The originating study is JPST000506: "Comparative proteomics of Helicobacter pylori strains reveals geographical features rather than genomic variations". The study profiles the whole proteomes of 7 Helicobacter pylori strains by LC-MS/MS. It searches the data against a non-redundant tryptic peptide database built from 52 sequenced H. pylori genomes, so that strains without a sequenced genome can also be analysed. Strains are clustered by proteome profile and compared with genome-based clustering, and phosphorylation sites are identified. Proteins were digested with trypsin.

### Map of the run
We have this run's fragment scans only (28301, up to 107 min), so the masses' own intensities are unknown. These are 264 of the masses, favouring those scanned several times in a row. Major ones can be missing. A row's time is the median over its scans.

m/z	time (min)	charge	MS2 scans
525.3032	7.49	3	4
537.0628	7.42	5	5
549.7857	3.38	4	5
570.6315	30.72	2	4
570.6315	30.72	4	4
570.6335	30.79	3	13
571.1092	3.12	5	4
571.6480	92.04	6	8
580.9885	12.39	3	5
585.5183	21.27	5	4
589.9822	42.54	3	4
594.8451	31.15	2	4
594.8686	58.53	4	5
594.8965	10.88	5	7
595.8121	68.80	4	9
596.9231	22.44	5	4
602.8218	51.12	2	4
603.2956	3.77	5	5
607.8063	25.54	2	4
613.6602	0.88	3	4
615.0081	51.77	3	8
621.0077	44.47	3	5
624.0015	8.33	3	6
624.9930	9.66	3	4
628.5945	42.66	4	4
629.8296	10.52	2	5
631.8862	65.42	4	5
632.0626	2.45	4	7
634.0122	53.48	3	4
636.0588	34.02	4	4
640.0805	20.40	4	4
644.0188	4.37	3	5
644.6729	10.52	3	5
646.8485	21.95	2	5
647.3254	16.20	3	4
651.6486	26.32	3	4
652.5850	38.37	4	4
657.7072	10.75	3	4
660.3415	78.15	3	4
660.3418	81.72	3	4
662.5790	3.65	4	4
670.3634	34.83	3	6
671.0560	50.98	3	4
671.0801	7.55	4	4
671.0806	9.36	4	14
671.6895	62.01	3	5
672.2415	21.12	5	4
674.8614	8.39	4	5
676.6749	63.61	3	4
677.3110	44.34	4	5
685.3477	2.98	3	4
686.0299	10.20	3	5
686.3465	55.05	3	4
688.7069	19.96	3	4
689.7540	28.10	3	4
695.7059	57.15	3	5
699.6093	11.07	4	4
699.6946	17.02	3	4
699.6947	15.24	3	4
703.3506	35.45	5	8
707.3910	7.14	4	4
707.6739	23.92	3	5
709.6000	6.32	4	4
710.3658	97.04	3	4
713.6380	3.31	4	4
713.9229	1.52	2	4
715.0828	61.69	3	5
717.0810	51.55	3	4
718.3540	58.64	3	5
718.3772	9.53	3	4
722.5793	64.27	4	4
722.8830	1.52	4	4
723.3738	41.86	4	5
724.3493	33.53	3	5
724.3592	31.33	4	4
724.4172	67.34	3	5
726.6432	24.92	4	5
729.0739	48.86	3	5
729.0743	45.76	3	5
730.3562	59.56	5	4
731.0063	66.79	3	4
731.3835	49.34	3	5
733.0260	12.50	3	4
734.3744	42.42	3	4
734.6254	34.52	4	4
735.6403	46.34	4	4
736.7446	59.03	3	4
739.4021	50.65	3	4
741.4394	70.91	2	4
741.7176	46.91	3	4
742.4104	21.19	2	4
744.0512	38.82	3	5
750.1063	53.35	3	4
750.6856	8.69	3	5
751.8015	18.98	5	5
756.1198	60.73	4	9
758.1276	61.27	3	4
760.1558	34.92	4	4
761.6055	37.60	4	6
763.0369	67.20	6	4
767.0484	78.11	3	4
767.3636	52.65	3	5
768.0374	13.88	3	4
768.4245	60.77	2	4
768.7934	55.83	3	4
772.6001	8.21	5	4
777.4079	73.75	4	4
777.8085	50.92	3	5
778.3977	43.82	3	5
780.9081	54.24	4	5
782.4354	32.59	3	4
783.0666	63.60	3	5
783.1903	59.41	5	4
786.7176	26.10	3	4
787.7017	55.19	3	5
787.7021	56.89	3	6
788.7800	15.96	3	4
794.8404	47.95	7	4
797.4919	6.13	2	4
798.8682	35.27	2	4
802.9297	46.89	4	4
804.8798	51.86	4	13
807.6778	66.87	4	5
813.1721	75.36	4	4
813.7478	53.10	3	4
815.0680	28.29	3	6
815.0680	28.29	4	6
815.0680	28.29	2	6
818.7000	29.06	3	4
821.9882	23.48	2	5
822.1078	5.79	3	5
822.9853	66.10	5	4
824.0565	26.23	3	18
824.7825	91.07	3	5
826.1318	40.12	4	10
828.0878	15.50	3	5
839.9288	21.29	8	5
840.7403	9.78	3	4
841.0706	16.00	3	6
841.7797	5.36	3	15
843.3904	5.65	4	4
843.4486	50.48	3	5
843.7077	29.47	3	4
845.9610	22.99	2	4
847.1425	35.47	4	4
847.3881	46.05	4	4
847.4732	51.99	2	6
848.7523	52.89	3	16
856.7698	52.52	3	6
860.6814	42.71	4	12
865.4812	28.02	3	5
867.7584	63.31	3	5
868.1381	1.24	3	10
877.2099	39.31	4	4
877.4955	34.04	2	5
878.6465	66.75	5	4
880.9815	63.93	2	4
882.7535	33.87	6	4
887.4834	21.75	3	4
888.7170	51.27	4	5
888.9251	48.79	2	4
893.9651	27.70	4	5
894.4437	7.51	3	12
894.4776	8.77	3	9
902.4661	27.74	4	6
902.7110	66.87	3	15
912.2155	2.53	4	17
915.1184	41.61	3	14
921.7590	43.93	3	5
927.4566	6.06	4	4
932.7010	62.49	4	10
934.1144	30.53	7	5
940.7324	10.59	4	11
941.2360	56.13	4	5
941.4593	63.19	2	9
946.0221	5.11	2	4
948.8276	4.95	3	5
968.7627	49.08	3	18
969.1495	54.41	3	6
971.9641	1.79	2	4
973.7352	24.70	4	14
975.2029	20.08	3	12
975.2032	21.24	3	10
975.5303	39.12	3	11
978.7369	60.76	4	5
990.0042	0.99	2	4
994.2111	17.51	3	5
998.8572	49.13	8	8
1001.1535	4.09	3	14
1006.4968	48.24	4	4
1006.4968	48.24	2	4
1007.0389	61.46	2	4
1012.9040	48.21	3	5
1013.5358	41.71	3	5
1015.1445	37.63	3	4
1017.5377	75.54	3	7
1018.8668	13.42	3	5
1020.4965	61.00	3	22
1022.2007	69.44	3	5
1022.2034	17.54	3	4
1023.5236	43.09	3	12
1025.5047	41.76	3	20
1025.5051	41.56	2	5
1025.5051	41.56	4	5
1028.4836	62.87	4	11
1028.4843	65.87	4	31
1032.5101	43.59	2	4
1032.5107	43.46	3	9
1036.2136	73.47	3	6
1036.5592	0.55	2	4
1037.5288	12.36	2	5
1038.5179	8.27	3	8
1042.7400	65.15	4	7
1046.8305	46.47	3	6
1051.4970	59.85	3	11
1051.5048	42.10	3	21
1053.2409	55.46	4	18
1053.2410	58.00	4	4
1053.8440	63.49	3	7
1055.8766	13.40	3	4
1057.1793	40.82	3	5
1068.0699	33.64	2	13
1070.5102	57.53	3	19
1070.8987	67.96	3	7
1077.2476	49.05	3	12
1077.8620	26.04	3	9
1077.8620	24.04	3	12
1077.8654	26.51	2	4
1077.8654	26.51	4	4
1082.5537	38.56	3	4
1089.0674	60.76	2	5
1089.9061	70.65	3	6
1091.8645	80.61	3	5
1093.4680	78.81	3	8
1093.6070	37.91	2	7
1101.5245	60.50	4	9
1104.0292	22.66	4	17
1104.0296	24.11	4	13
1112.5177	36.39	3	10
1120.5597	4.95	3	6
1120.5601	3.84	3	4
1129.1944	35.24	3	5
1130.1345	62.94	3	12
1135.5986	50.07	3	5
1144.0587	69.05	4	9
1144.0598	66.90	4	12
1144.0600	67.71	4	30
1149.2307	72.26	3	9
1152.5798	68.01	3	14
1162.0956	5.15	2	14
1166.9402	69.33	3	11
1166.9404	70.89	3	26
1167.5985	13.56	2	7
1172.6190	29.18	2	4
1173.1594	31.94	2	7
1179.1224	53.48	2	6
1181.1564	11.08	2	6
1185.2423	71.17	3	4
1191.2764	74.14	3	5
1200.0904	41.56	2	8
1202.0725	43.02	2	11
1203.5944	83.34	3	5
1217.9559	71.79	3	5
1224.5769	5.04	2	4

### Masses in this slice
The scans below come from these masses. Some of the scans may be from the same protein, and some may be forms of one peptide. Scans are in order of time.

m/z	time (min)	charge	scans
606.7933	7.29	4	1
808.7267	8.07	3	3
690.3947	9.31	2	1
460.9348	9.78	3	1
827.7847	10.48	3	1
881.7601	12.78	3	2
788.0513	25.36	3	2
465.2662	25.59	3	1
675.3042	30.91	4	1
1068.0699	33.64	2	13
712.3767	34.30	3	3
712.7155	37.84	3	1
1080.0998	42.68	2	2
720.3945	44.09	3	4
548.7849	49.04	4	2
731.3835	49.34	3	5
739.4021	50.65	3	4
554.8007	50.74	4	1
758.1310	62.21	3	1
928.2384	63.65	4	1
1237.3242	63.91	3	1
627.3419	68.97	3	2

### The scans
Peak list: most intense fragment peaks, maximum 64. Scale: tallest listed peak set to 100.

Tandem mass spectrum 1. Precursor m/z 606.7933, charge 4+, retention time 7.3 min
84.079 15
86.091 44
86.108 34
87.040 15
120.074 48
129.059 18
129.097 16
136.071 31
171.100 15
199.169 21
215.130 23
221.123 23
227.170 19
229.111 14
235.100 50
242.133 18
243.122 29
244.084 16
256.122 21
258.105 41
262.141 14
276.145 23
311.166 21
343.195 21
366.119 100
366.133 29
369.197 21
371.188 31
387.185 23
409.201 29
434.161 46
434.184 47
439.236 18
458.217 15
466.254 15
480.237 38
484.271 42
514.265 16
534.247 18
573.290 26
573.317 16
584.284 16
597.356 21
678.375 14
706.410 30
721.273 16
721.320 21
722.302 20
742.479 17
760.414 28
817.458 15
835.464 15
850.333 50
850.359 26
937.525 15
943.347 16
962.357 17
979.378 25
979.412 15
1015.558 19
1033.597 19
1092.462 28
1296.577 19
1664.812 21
Labelled peaks:
84.079 imm. K-17
258.105 b3
343.195 a4
371.188 b4
387.185 y3-18
466.254 b5-18
484.271 b5
597.356 b6
760.414 b7
850.333 y7
962.357 y8-17
979.378 y8
1092.462 y9
Peptide call: GAEILIYPSAIGFLEEDSNEEK, 0.90
Source protein: Carbon-nitrogen hydrolase (HPKE_09240, A0A7G1HN49)

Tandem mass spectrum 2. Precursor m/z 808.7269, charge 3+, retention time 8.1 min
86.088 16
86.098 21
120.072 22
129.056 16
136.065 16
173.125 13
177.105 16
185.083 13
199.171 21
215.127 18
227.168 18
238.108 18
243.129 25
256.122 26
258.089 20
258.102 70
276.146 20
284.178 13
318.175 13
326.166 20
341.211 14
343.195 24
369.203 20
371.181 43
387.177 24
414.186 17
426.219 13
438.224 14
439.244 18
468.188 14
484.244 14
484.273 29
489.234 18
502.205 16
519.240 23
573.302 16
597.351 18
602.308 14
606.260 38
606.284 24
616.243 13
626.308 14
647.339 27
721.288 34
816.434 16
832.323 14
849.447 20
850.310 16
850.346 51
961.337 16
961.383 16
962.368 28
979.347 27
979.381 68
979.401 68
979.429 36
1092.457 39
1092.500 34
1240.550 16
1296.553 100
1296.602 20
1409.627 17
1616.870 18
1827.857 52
The same neutral mass as scan 1, at another charge. Shared peaks include scan 1's b5, b6, y7, y8 and y9.
Labelled peaks:
86.098 imm. L/I
484.273 b5
502.205 y4-17
519.240 y4
573.302 int. PSAIGF
597.351 b6
606.284 y5
721.288 y6
832.323 y7-18
850.346 y7
961.383 y8-18
962.368 y8-17
979.381 y8
1092.457 y9
1296.553 y11
1409.627 y12
1827.857 y16
Peptide call: GAEILIYPSAIGFLEEDSNEEK, 0.90
Source protein: Carbon-nitrogen hydrolase (HPKE_09240, A0A7G1HN49)

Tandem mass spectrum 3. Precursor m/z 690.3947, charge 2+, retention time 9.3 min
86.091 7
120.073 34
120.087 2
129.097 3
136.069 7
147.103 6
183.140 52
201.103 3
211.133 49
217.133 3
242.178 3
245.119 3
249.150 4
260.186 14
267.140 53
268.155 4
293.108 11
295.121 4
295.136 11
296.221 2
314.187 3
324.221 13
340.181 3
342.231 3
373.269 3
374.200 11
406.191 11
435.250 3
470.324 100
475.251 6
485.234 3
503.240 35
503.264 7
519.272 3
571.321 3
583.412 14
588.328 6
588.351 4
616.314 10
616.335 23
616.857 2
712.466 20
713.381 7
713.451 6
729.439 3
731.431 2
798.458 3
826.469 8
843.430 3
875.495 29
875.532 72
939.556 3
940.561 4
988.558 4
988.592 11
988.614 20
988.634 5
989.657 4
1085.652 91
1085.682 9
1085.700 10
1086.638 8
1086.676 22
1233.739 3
Labelled peaks:
406.191 int. LYE
470.324 y4
583.412 y5
616.857 y10(2+)
712.466 y6
713.381 int. PLYEIP
875.532 y7
988.614 y8
1085.652 y9
Peptide call: FFPLYEIPLIK, 0.99
Source protein: site-specific DNA-methyltransferase (adenine-specific) (AA977_06735, A0A1A9HE16)

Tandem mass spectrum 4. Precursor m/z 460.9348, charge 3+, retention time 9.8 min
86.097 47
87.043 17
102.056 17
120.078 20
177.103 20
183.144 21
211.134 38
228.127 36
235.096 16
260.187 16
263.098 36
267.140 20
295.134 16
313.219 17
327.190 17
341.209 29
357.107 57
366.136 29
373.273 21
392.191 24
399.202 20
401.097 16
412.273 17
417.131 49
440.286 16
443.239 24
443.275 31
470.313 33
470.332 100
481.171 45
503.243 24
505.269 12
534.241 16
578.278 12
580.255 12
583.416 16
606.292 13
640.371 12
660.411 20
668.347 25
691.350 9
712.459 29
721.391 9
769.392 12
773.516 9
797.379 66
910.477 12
Labelled peaks: -
Peptide call: no confident match

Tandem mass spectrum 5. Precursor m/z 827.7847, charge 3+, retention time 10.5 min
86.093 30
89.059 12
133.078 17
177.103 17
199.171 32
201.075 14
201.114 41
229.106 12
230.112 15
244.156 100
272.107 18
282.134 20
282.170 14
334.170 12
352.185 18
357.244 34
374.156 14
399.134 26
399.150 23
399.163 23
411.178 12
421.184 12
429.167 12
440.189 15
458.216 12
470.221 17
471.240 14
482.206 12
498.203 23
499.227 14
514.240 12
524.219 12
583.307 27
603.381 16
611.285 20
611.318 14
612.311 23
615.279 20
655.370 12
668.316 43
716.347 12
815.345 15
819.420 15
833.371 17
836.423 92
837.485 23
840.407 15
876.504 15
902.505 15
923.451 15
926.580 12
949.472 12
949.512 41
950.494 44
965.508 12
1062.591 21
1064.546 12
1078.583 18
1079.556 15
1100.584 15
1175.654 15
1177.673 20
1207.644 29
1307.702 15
Labelled peaks:
86.093 imm. L/I
357.244 y3
603.381 y5
837.485 b8
876.504 y8
1062.591 b11
1078.583 y10
1079.556 y21(2+)
1175.654 b12
1207.644 y11
Peptide call: LLPGN(+0.98)EVIGPAIVESDATTFVIPK, 0.25
Source protein: Hydantoinase/oxoprolinase family protein (RGC53_06750, A0AAW8XF78), if the peptide is right

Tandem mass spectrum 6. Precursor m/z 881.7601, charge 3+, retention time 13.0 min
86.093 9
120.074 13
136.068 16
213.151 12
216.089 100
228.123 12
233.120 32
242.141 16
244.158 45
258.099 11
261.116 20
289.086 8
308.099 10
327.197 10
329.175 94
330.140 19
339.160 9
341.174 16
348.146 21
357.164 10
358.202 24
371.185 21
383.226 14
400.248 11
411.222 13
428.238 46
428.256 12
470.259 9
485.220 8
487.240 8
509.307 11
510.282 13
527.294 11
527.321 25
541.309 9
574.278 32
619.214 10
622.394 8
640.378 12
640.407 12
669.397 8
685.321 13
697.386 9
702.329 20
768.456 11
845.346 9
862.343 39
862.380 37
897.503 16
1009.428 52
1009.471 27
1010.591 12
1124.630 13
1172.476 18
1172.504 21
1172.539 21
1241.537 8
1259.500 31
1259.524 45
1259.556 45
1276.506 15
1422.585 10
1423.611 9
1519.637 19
Labelled peaks:
358.202 y3
411.222 b4-17
428.256 b4
470.259 int. VLQE
509.307 b5-18
527.321 b5
574.278 y5
622.394 b6-18
640.407 b6
685.321 y6-17
702.329 y6
768.456 b7
845.346 y7-17
862.380 y7
897.503 b8
1009.428 y8
1010.591 b9
1124.630 b10
1172.504 y9
1241.537 y10-18
1259.524 y10
1422.585 y11
1519.637 y12
Peptide call: TNLVVLQELNPYSYFC(+57.02)QSENPK, 0.99
Source protein: Carbon-nitrogen hydrolase (HPKE_09240, A0A7G1HN49)

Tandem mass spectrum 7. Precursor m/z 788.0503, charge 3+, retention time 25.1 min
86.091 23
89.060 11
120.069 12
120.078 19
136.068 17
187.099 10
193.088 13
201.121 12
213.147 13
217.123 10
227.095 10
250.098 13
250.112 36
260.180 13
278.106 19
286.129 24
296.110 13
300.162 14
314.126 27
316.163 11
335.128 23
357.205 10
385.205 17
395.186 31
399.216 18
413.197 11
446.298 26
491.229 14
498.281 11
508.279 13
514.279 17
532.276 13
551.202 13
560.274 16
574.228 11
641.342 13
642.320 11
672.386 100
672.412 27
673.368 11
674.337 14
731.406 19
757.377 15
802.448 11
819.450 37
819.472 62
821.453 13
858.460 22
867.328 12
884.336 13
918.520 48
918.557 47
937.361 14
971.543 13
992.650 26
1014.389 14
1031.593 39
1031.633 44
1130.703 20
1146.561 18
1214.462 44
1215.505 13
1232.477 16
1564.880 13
Labelled peaks:
120.078 imm. F
446.298 y4
672.386 y6
731.406 y13-17(2+)
802.448 y7-17
819.450 y7
884.336 b7
918.520 y8
1014.389 b8-17
1031.633 y9
1130.703 y10
1214.462 b10-18
1232.477 b10
Peptide call: NYGFC(+57.02)QNFNSVLVFPESVLK, 0.90
Source protein: Uncharacterized protein (A0A6F8EKX7)

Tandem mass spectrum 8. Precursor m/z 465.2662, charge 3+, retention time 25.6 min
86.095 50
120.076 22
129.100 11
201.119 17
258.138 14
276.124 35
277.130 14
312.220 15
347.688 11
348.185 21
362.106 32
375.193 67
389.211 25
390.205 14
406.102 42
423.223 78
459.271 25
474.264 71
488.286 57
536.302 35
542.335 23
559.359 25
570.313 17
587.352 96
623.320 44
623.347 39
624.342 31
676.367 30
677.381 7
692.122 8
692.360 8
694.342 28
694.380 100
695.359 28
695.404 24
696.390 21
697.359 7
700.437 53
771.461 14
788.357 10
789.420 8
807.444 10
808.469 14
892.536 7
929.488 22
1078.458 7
Labelled peaks:
86.095 imm. L/I
129.100 y1-18
347.688 y6(2+)
423.223 y3
459.271 precursor-18(3+)
474.264 b4
536.302 y4
559.359 a5
587.352 b5
623.347 y5
676.367 y6-18
694.380 y6
700.437 b6
Peptide call: FQVVLIASLFEK, 0.99
Source protein: Carbon-nitrogen hydrolase (HPKE_09240, A0A7G1HN49)

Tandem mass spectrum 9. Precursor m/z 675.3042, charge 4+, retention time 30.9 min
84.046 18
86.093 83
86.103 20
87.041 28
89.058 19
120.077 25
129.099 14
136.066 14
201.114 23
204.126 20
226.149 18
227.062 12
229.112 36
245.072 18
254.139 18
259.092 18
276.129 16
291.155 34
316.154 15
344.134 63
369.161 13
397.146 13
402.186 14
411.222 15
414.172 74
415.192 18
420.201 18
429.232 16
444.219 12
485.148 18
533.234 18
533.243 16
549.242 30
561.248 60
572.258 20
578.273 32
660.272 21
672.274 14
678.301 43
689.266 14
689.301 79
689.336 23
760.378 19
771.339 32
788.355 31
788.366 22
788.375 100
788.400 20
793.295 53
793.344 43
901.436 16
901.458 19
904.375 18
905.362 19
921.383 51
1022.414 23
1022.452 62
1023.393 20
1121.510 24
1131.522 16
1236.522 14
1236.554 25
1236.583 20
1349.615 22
Labelled peaks:
420.201 y4
549.242 y5
561.248 y10(2+)
660.272 y6-18
678.301 y6
921.383 y8
1022.414 y9
1121.510 b9
1236.522 y11
1236.554 b10
1349.615 b11
Peptide call: (+57.02)-MGLC(+57.02)FQVLDDIIDVTQDEEESGK, 0.15 / MGLC(+57.02)FQVLD(+57.02)DIIDVTQDEEESGK, 0.10 / MGLC(+57.02)FQVLDD(+57.02)IIDVTQDEEESGK, 0.10
The doubt is over which residue is modified.
Source protein: Polyprenyl synthetase family protein (C2842_04750, A0AAC8N0N9), if the peptide is right

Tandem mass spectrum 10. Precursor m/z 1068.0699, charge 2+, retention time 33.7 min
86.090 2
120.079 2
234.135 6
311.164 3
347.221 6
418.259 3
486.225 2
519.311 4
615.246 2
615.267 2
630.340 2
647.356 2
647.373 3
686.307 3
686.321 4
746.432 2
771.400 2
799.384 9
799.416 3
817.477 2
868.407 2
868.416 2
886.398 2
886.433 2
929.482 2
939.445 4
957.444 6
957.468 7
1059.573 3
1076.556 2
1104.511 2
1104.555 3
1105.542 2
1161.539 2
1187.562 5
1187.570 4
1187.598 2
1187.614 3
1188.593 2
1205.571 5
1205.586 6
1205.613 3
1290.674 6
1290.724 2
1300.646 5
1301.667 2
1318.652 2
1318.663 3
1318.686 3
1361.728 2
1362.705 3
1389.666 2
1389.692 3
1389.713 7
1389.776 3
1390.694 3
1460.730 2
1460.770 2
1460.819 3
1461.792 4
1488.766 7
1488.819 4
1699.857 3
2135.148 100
Labelled peaks:
120.079 imm. F
347.221 y3
418.259 y4
486.225 b4
519.311 y5
615.267 b5
630.340 y6-17
647.373 y6
686.307 b6
746.432 y7
771.400 a7
799.384 b7
817.477 y8
868.416 b8-18
886.433 b8
939.445 b9-18
957.468 b9
1059.573 precursor-17(2+)
1104.511 b10
1187.570 b11-18
1205.586 b11
1300.646 b12-18
1318.663 b12
1389.692 b13
1390.694 b13 13C
1460.770 a14
1488.766 b14
1699.857 b16-18
Peptide call: REAEEAISAFTLAVQTALSK, 0.99
Source protein: DNA-binding protein HU (EGW01_05650, A0A2T6W2C3)

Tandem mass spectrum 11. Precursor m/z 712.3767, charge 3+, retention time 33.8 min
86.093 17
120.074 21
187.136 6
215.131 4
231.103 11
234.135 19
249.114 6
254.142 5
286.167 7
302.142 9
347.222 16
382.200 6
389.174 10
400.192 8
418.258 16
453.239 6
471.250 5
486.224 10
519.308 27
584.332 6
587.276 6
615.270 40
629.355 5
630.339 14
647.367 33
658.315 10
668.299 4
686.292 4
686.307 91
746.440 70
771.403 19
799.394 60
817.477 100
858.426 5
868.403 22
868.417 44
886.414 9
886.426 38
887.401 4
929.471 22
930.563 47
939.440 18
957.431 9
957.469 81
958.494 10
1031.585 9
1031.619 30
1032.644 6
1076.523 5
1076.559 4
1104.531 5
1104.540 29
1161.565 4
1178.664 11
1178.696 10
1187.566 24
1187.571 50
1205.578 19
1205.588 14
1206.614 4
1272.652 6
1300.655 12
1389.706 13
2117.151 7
The same neutral mass as scan 10, at another charge and at about the same time. Shared peaks include scan 10's b10, b11, b13, y4, y5, y6, y7 and y8.
Labelled peaks:
418.258 y4
486.224 b4
519.308 y5
587.276 a5
615.270 b5
629.355 y6-18
630.339 y6-17
647.367 y6
658.315 a6
668.299 b6-18
686.307 b6
746.440 y7
771.403 a7
799.394 b7
817.477 y8
858.426 a8
868.417 b8-18
886.426 b8
929.471 a9
930.563 y9
939.440 b9-18
957.469 b9
1031.619 y10
1104.531 b10
1178.664 y11
1187.571 b11-18
1205.578 b11
1300.655 b12-18
1389.706 b13
Peptide call: REAEEAISAFTLAVQTALSK, 0.99
Source protein: DNA-binding protein HU (EGW01_05650, A0A2T6W2C3)

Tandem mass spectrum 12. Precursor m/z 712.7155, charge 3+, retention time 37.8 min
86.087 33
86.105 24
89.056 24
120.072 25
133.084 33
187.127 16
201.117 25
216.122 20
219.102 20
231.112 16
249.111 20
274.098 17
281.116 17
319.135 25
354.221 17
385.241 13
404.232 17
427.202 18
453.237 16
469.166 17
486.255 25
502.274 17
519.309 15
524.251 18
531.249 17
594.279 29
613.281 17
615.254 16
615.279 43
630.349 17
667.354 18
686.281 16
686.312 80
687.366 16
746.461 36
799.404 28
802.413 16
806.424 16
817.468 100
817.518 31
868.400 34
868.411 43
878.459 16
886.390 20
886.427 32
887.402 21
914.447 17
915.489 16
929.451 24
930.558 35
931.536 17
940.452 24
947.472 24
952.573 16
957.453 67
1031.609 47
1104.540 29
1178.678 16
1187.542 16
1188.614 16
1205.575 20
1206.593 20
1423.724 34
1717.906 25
Labelled peaks:
519.309 y5
594.279 b11-18(2+)
615.279 b5
630.349 y6-17
686.312 b6
799.404 b7
817.468 y8
868.411 b8-18
886.427 b8
930.558 y9
940.452 b9-17
957.453 b9
1031.609 y10
1104.540 b10
1178.678 y11
1205.575 b11
1717.906 b16
Peptide call: REAEEAISAFTLAVQTALSK with an M+1 precursor, 0.90
Source protein: DNA-binding protein HU (EGW01_05650, A0A2T6W2C3)

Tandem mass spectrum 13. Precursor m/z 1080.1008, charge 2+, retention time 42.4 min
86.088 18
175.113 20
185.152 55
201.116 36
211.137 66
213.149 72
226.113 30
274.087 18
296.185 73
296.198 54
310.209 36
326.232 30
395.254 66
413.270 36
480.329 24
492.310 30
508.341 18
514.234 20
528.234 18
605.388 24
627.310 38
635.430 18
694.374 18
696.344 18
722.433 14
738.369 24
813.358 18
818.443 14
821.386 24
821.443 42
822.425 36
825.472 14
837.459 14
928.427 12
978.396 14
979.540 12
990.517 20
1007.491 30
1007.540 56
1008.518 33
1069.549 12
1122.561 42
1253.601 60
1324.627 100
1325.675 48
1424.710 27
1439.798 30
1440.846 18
Labelled peaks:
413.270 b4
508.341 b5-18
627.310 y13(2+)
821.443 y9
990.517 y11-17
1007.540 y11
1122.561 y12
1253.601 y13
1324.627 y14
Peptide call: LVLSLPLVAMDSVGAGAGSFVR, 0.60
Source protein: Hydantoinase/oxoprolinase family protein (RGC53_06750, A0AAW8XF78), if the peptide is right

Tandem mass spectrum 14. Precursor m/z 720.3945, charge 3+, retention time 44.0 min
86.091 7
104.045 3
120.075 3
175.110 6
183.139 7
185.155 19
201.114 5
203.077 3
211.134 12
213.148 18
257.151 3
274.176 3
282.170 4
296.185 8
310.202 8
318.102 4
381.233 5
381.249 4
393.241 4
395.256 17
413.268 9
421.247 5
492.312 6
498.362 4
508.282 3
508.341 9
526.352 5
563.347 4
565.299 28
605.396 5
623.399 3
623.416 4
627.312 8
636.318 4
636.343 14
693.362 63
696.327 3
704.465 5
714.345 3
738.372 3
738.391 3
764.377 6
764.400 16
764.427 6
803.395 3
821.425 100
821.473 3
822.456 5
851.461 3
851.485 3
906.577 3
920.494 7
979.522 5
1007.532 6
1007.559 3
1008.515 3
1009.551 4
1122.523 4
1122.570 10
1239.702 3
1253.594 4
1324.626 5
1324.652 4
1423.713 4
Labelled peaks:
211.134 y3(2+)
381.249 int. PLVA
413.268 b4
498.362 a5
508.282 y4
508.341 b5-18
526.352 b5
565.299 y5
605.396 b6-18
623.416 b6
627.312 y13(2+)
636.343 y6
693.362 y7
764.400 y8
821.425 y9
920.494 y10
1007.532 y11
1122.570 y12
1239.702 b12
1253.594 y13
1324.626 y14
1423.713 y15
Peptide call: LVLSLPLVAMDSVGAGAGSFVR, 0.99
Source protein: Hydantoinase/oxoprolinase family protein (RGC53_06750, A0AAW8XF78)

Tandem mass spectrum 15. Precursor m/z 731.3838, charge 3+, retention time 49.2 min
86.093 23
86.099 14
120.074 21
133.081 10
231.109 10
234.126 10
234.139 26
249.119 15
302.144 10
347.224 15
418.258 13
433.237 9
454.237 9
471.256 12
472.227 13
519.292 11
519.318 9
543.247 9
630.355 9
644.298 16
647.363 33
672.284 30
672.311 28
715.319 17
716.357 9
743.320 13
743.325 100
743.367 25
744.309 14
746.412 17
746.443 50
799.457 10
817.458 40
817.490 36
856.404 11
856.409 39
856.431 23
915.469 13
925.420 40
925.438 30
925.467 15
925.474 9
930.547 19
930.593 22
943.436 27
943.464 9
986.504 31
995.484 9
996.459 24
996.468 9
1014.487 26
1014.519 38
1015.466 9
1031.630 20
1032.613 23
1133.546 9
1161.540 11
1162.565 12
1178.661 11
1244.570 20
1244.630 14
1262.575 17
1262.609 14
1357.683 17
Labelled peaks:
86.099 imm. L/I
231.109 int. FT-18
234.139 y2
249.119 int. FT
347.224 y3
418.258 y4
472.227 b8(2+)
519.318 y5
543.247 b4
630.355 y6-17
644.298 a5
647.363 y6
672.284 b5
743.325 b6
746.443 y7
799.457 y8-18
817.490 y8
856.409 b7
925.438 b8-18
925.474 y18(2+)
930.547 y9
943.436 b8
996.468 b9-18
1014.487 b9
1014.519 b19-18(2+)
1133.546 a10
1161.540 b10
1178.661 y11
1244.570 b11-18
1262.609 b11
1357.683 b12-18
Peptide call: (+57.02)-REAEEAISAFTLAVQTALSK, 0.25 / RE(+57.02)AEEAISAFTLAVQTALSK, 0.20 / REAE(+57.02)EAISAFTLAVQTALSK, 0.20
The doubt is over which residue is modified.
Source protein: DNA-binding protein HU (EGW01_05650, A0A2T6W2C3), if the peptide is right

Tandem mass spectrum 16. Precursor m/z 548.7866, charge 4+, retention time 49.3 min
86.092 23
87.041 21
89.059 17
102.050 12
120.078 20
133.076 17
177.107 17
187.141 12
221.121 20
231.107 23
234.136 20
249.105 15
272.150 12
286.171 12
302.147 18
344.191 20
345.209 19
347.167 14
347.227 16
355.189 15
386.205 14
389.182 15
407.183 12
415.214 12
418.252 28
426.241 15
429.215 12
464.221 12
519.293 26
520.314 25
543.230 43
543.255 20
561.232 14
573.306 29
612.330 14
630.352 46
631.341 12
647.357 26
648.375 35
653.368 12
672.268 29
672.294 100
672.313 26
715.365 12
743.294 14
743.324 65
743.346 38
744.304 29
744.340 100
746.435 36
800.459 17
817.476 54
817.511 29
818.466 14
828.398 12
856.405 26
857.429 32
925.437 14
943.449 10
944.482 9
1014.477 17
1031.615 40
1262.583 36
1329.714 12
Labelled peaks:
120.078 imm. F
347.227 y3
386.205 a3
543.255 b4
630.352 y6-17
647.357 y6
672.294 b5
715.365 b13-17(2+)
743.324 b6
746.435 y7
800.459 y8-17
817.476 y8
856.405 b7
925.437 b8-18
943.449 b8
1014.477 b9
1031.615 y10
1262.583 b11
Peptide call: (+57.02)-REAEEAISAFTLAVQTALSK, 0.50 / RE(+57.02)AEEAISAFTLAVQTALSK, 0.10 / REAE(+57.02)EAISAFTLAVQTALSK, 0.10
The doubt is over which residue is modified.
Source protein: DNA-binding protein HU (EGW01_05650, A0A2T6W2C3), if the peptide is right

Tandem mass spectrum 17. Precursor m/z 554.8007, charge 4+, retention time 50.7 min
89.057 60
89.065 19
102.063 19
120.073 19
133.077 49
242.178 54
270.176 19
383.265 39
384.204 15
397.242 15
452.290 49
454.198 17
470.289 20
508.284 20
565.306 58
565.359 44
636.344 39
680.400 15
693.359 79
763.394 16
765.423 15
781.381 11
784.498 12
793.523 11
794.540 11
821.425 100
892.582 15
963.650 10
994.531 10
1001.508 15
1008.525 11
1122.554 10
Against scan 14, this peptide measures about 57.01 Da heavier. Recurring here: scan 14's y4, y5, y6, y7, y9 and y12. Moved by the same mass: that scan's b4 to 470.289.
Labelled peaks:
270.176 b2
383.265 b3
452.290 b4-18
470.289 b4
508.284 y4
565.306 y5
636.344 y6
693.359 y7
793.523 b7
821.425 y9
892.582 b8
1122.554 y12
Peptide call: (+57.02)-LVLSLPLVAMDSVGAGAGSFVR, 0.75
Source protein: Hydantoinase/oxoprolinase family protein (RGC53_06750, A0AAW8XF78), if the peptide is right

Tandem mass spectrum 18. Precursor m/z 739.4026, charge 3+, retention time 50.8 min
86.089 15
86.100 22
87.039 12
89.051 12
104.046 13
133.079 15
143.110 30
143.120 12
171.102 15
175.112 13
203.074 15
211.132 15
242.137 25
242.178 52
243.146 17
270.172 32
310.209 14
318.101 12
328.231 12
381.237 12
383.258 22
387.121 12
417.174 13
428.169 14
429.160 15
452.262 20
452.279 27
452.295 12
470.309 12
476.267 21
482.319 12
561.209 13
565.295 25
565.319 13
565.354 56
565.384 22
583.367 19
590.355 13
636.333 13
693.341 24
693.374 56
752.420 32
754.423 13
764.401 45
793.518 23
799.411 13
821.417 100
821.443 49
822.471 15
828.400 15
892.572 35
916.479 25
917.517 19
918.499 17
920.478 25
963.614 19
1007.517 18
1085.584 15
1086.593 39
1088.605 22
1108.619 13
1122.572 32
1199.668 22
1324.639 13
Against scan 14, this peptide measures about 57.02 Da heavier. Recurring here: scan 14's y3(2+), y7, y8, y9, y10, y11, y12 and y14. Moved by the same mass: scan 14's y4 to 565.319 (y5 here).
Labelled peaks:
143.120 a1
211.132 y3(2+)
310.209 int. PLV
452.279 b4-18
565.319 y5
693.374 y7
764.401 y8
793.518 b7
821.417 y9
892.572 b8
920.478 y10
963.614 b9
1007.517 y11
1122.572 y12
1324.639 y14
Peptide call: (+57.02)-LVLSLPLVAMDSVGAGAGSFVR, 0.70
Source protein: Hydantoinase/oxoprolinase family protein (RGC53_06750, A0AAW8XF78), if the peptide is right

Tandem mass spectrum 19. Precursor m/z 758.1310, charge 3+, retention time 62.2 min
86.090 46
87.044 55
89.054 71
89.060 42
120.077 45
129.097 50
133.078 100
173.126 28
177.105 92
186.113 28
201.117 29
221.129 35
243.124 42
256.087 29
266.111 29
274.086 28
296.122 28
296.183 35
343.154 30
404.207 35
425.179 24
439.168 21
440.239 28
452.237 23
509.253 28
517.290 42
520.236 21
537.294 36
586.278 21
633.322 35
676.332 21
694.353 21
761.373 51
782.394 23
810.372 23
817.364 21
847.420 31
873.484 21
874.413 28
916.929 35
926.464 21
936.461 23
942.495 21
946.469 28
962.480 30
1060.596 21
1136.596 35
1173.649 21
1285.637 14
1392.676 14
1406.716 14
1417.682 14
Labelled peaks: -
Peptide call: none found

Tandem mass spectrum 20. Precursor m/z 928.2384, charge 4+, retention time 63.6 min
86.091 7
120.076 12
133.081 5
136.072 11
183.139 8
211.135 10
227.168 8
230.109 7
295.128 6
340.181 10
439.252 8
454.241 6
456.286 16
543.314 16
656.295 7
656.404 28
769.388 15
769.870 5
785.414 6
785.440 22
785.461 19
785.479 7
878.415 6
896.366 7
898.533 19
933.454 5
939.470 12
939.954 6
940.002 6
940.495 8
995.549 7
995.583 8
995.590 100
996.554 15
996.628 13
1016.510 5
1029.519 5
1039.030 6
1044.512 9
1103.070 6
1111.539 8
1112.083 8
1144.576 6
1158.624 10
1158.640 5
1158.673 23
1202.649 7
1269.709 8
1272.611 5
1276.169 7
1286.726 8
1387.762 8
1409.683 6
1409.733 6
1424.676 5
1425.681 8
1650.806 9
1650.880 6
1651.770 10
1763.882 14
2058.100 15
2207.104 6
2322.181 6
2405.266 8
Labelled peaks:
456.286 y4
543.314 y5
656.404 y6
769.388 b13(2+)
785.461 y7
898.533 y8
995.590 y9
1016.510 a9
1044.512 b9
1103.070 b19-18(2+)
1112.083 b19(2+)
1158.640 y10
1272.611 b11
1409.683 b12
1650.880 b14
2058.100 b18-18
2405.266 b21-18
Peptide call: LLAEAFDHFVEHKLINPTFVTEYPIEISPLAR, 0.55 / LLAEAFDHFVEHKLINPTFVTQYPIEISPLAR with an M+1 precursor, 0.15 / LLAEAFDHFVEHQLINPTFVTEYPIEISPLAR, 0.15 / LLAEAFDHFVEHQLINPTFVTQYPIEISPLAR with an M+1 precursor, 0.05
Different peptides fit this precursor.

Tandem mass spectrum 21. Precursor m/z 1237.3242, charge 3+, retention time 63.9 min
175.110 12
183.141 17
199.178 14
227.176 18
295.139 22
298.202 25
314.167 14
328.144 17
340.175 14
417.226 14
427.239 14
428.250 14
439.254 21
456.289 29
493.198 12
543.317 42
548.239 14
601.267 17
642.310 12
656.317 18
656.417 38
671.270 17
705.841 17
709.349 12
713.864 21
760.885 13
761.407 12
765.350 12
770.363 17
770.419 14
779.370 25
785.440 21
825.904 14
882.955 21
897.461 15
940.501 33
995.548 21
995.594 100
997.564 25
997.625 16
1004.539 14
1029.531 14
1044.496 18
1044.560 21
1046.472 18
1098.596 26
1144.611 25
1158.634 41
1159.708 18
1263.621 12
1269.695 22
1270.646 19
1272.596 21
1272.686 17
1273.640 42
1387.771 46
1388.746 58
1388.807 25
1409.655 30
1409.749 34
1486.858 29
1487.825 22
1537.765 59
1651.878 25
Labelled peaks:
199.178 a2
227.176 b2
456.289 y4
543.317 y5
656.417 y6
760.885 b13-17(2+)
785.440 y7
897.461 b8
995.594 y9
1029.531 b18-18(2+)
1044.496 b9
1158.634 y10
1269.695 y11-18
1270.646 y11-17
1388.746 y12
1487.825 y13
1537.765 b13
Peptide call: LLAEAFDHFVEHKLINPTFVTEYPIEISPLAR, 0.80 / LLAEAFDHFVEHQLINPTFVTEYPIEISPLAR, 0.10
Different peptides fit this precursor.

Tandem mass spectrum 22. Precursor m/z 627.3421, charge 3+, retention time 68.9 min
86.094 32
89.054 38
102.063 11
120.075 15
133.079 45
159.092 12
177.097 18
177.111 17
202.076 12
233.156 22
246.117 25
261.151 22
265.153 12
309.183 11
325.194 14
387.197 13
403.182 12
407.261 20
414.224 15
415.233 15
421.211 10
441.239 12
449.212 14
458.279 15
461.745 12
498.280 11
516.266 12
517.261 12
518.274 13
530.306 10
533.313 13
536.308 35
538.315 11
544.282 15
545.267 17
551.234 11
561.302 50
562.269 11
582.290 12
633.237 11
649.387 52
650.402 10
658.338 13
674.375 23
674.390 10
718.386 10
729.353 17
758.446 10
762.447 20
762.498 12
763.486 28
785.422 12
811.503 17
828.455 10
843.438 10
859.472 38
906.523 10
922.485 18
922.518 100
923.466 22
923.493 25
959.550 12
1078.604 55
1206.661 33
Labelled peaks:
86.094 imm. L/I
325.194 y5(2+)
407.261 y3
533.313 a5
536.308 y4
544.282 b5-17
561.302 b5
649.387 y5
674.390 b6
785.422 b7-17
859.472 b8
922.518 y7
1078.604 y9
1206.661 y10
Peptide call: LFSNVIQGVC(+57.02)ILEFLK, 0.99
Source protein: site-specific DNA-methyltransferase (adenine-specific) (AA977_06735, A0A1A9HE16)

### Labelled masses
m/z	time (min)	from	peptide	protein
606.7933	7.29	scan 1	GAEILIYPSAIGFLEEDSNEEK	Carbon-nitrogen hydrolase (A0A7G1HN49)
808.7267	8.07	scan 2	GAEILIYPSAIGFLEEDSNEEK	Carbon-nitrogen hydrolase (A0A7G1HN49)
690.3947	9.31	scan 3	FFPLYEIPLIK	site-specific DNA-methyltransferase (adenine-specific) (A0A1A9HE16)
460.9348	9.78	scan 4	no label	-
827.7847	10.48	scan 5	LLPGN(+0.98)EVIGPAIVESDATTFVIPK (only a guess)	Hydantoinase/oxoprolinase family protein (A0AAW8XF78), if the peptide is right
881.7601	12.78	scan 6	TNLVVLQELNPYSYFC(+57.02)QSENPK	Carbon-nitrogen hydrolase (A0A7G1HN49)
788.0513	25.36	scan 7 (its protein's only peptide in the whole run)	NYGFC(+57.02)QNFNSVLVFPESVLK	Uncharacterized protein (A0A6F8EKX7) (rests on one peptide)
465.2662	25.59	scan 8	FQVVLIASLFEK	Carbon-nitrogen hydrolase (A0A7G1HN49)
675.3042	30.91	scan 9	(+57.02)-MGLC(+57.02)FQVLDDIIDVTQDEEESGK (only a guess)	Polyprenyl synthetase family protein (A0AAC8N0N9), if the peptide is right
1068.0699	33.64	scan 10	REAEEAISAFTLAVQTALSK	DNA-binding protein HU (A0A2T6W2C3)
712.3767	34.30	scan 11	REAEEAISAFTLAVQTALSK	DNA-binding protein HU (A0A2T6W2C3)
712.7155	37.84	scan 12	REAEEAISAFTLAVQTALSK with an M+1 precursor	DNA-binding protein HU (A0A2T6W2C3)
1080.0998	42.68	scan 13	LVLSLPLVAMDSVGAGAGSFVR (uncertain)	Hydantoinase/oxoprolinase family protein (A0AAW8XF78), if the peptide is right
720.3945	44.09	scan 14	LVLSLPLVAMDSVGAGAGSFVR	Hydantoinase/oxoprolinase family protein (A0AAW8XF78)
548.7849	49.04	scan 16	(+57.02)-REAEEAISAFTLAVQTALSK (only a guess)	DNA-binding protein HU (A0A2T6W2C3), if the peptide is right
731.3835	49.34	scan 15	(+57.02)-REAEEAISAFTLAVQTALSK (only a guess)	DNA-binding protein HU (A0A2T6W2C3), if the peptide is right
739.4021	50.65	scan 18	(+57.02)-LVLSLPLVAMDSVGAGAGSFVR (uncertain)	Hydantoinase/oxoprolinase family protein (A0AAW8XF78), if the peptide is right
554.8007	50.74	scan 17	(+57.02)-LVLSLPLVAMDSVGAGAGSFVR (uncertain)	Hydantoinase/oxoprolinase family protein (A0AAW8XF78), if the peptide is right
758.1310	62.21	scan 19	no label	-
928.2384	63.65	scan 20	LLAEAFDHFVEHKLINPTFVTEYPIEISPLAR (uncertain)	-
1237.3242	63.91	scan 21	LLAEAFDHFVEHKLINPTFVTEYPIEISPLAR (uncertain)	-
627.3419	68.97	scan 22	LFSNVIQGVC(+57.02)ILEFLK	site-specific DNA-methyltransferase (adenine-specific) (A0A1A9HE16)

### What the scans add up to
- Scans 1, 2, 6 and 8: 3 peptides of Carbon-nitrogen hydrolase (HPKE_09240, A0A7G1HN49). These scans cover residues 36-57, 79-90 and 168-189 of its 293 residues.
- Scans 3 and 22: 2 peptides of site-specific DNA-methyltransferase (adenine-specific) (AA977_06735, A0A1A9HE16). These scans cover residues 906-921 and 957-967 of its 1191 residues.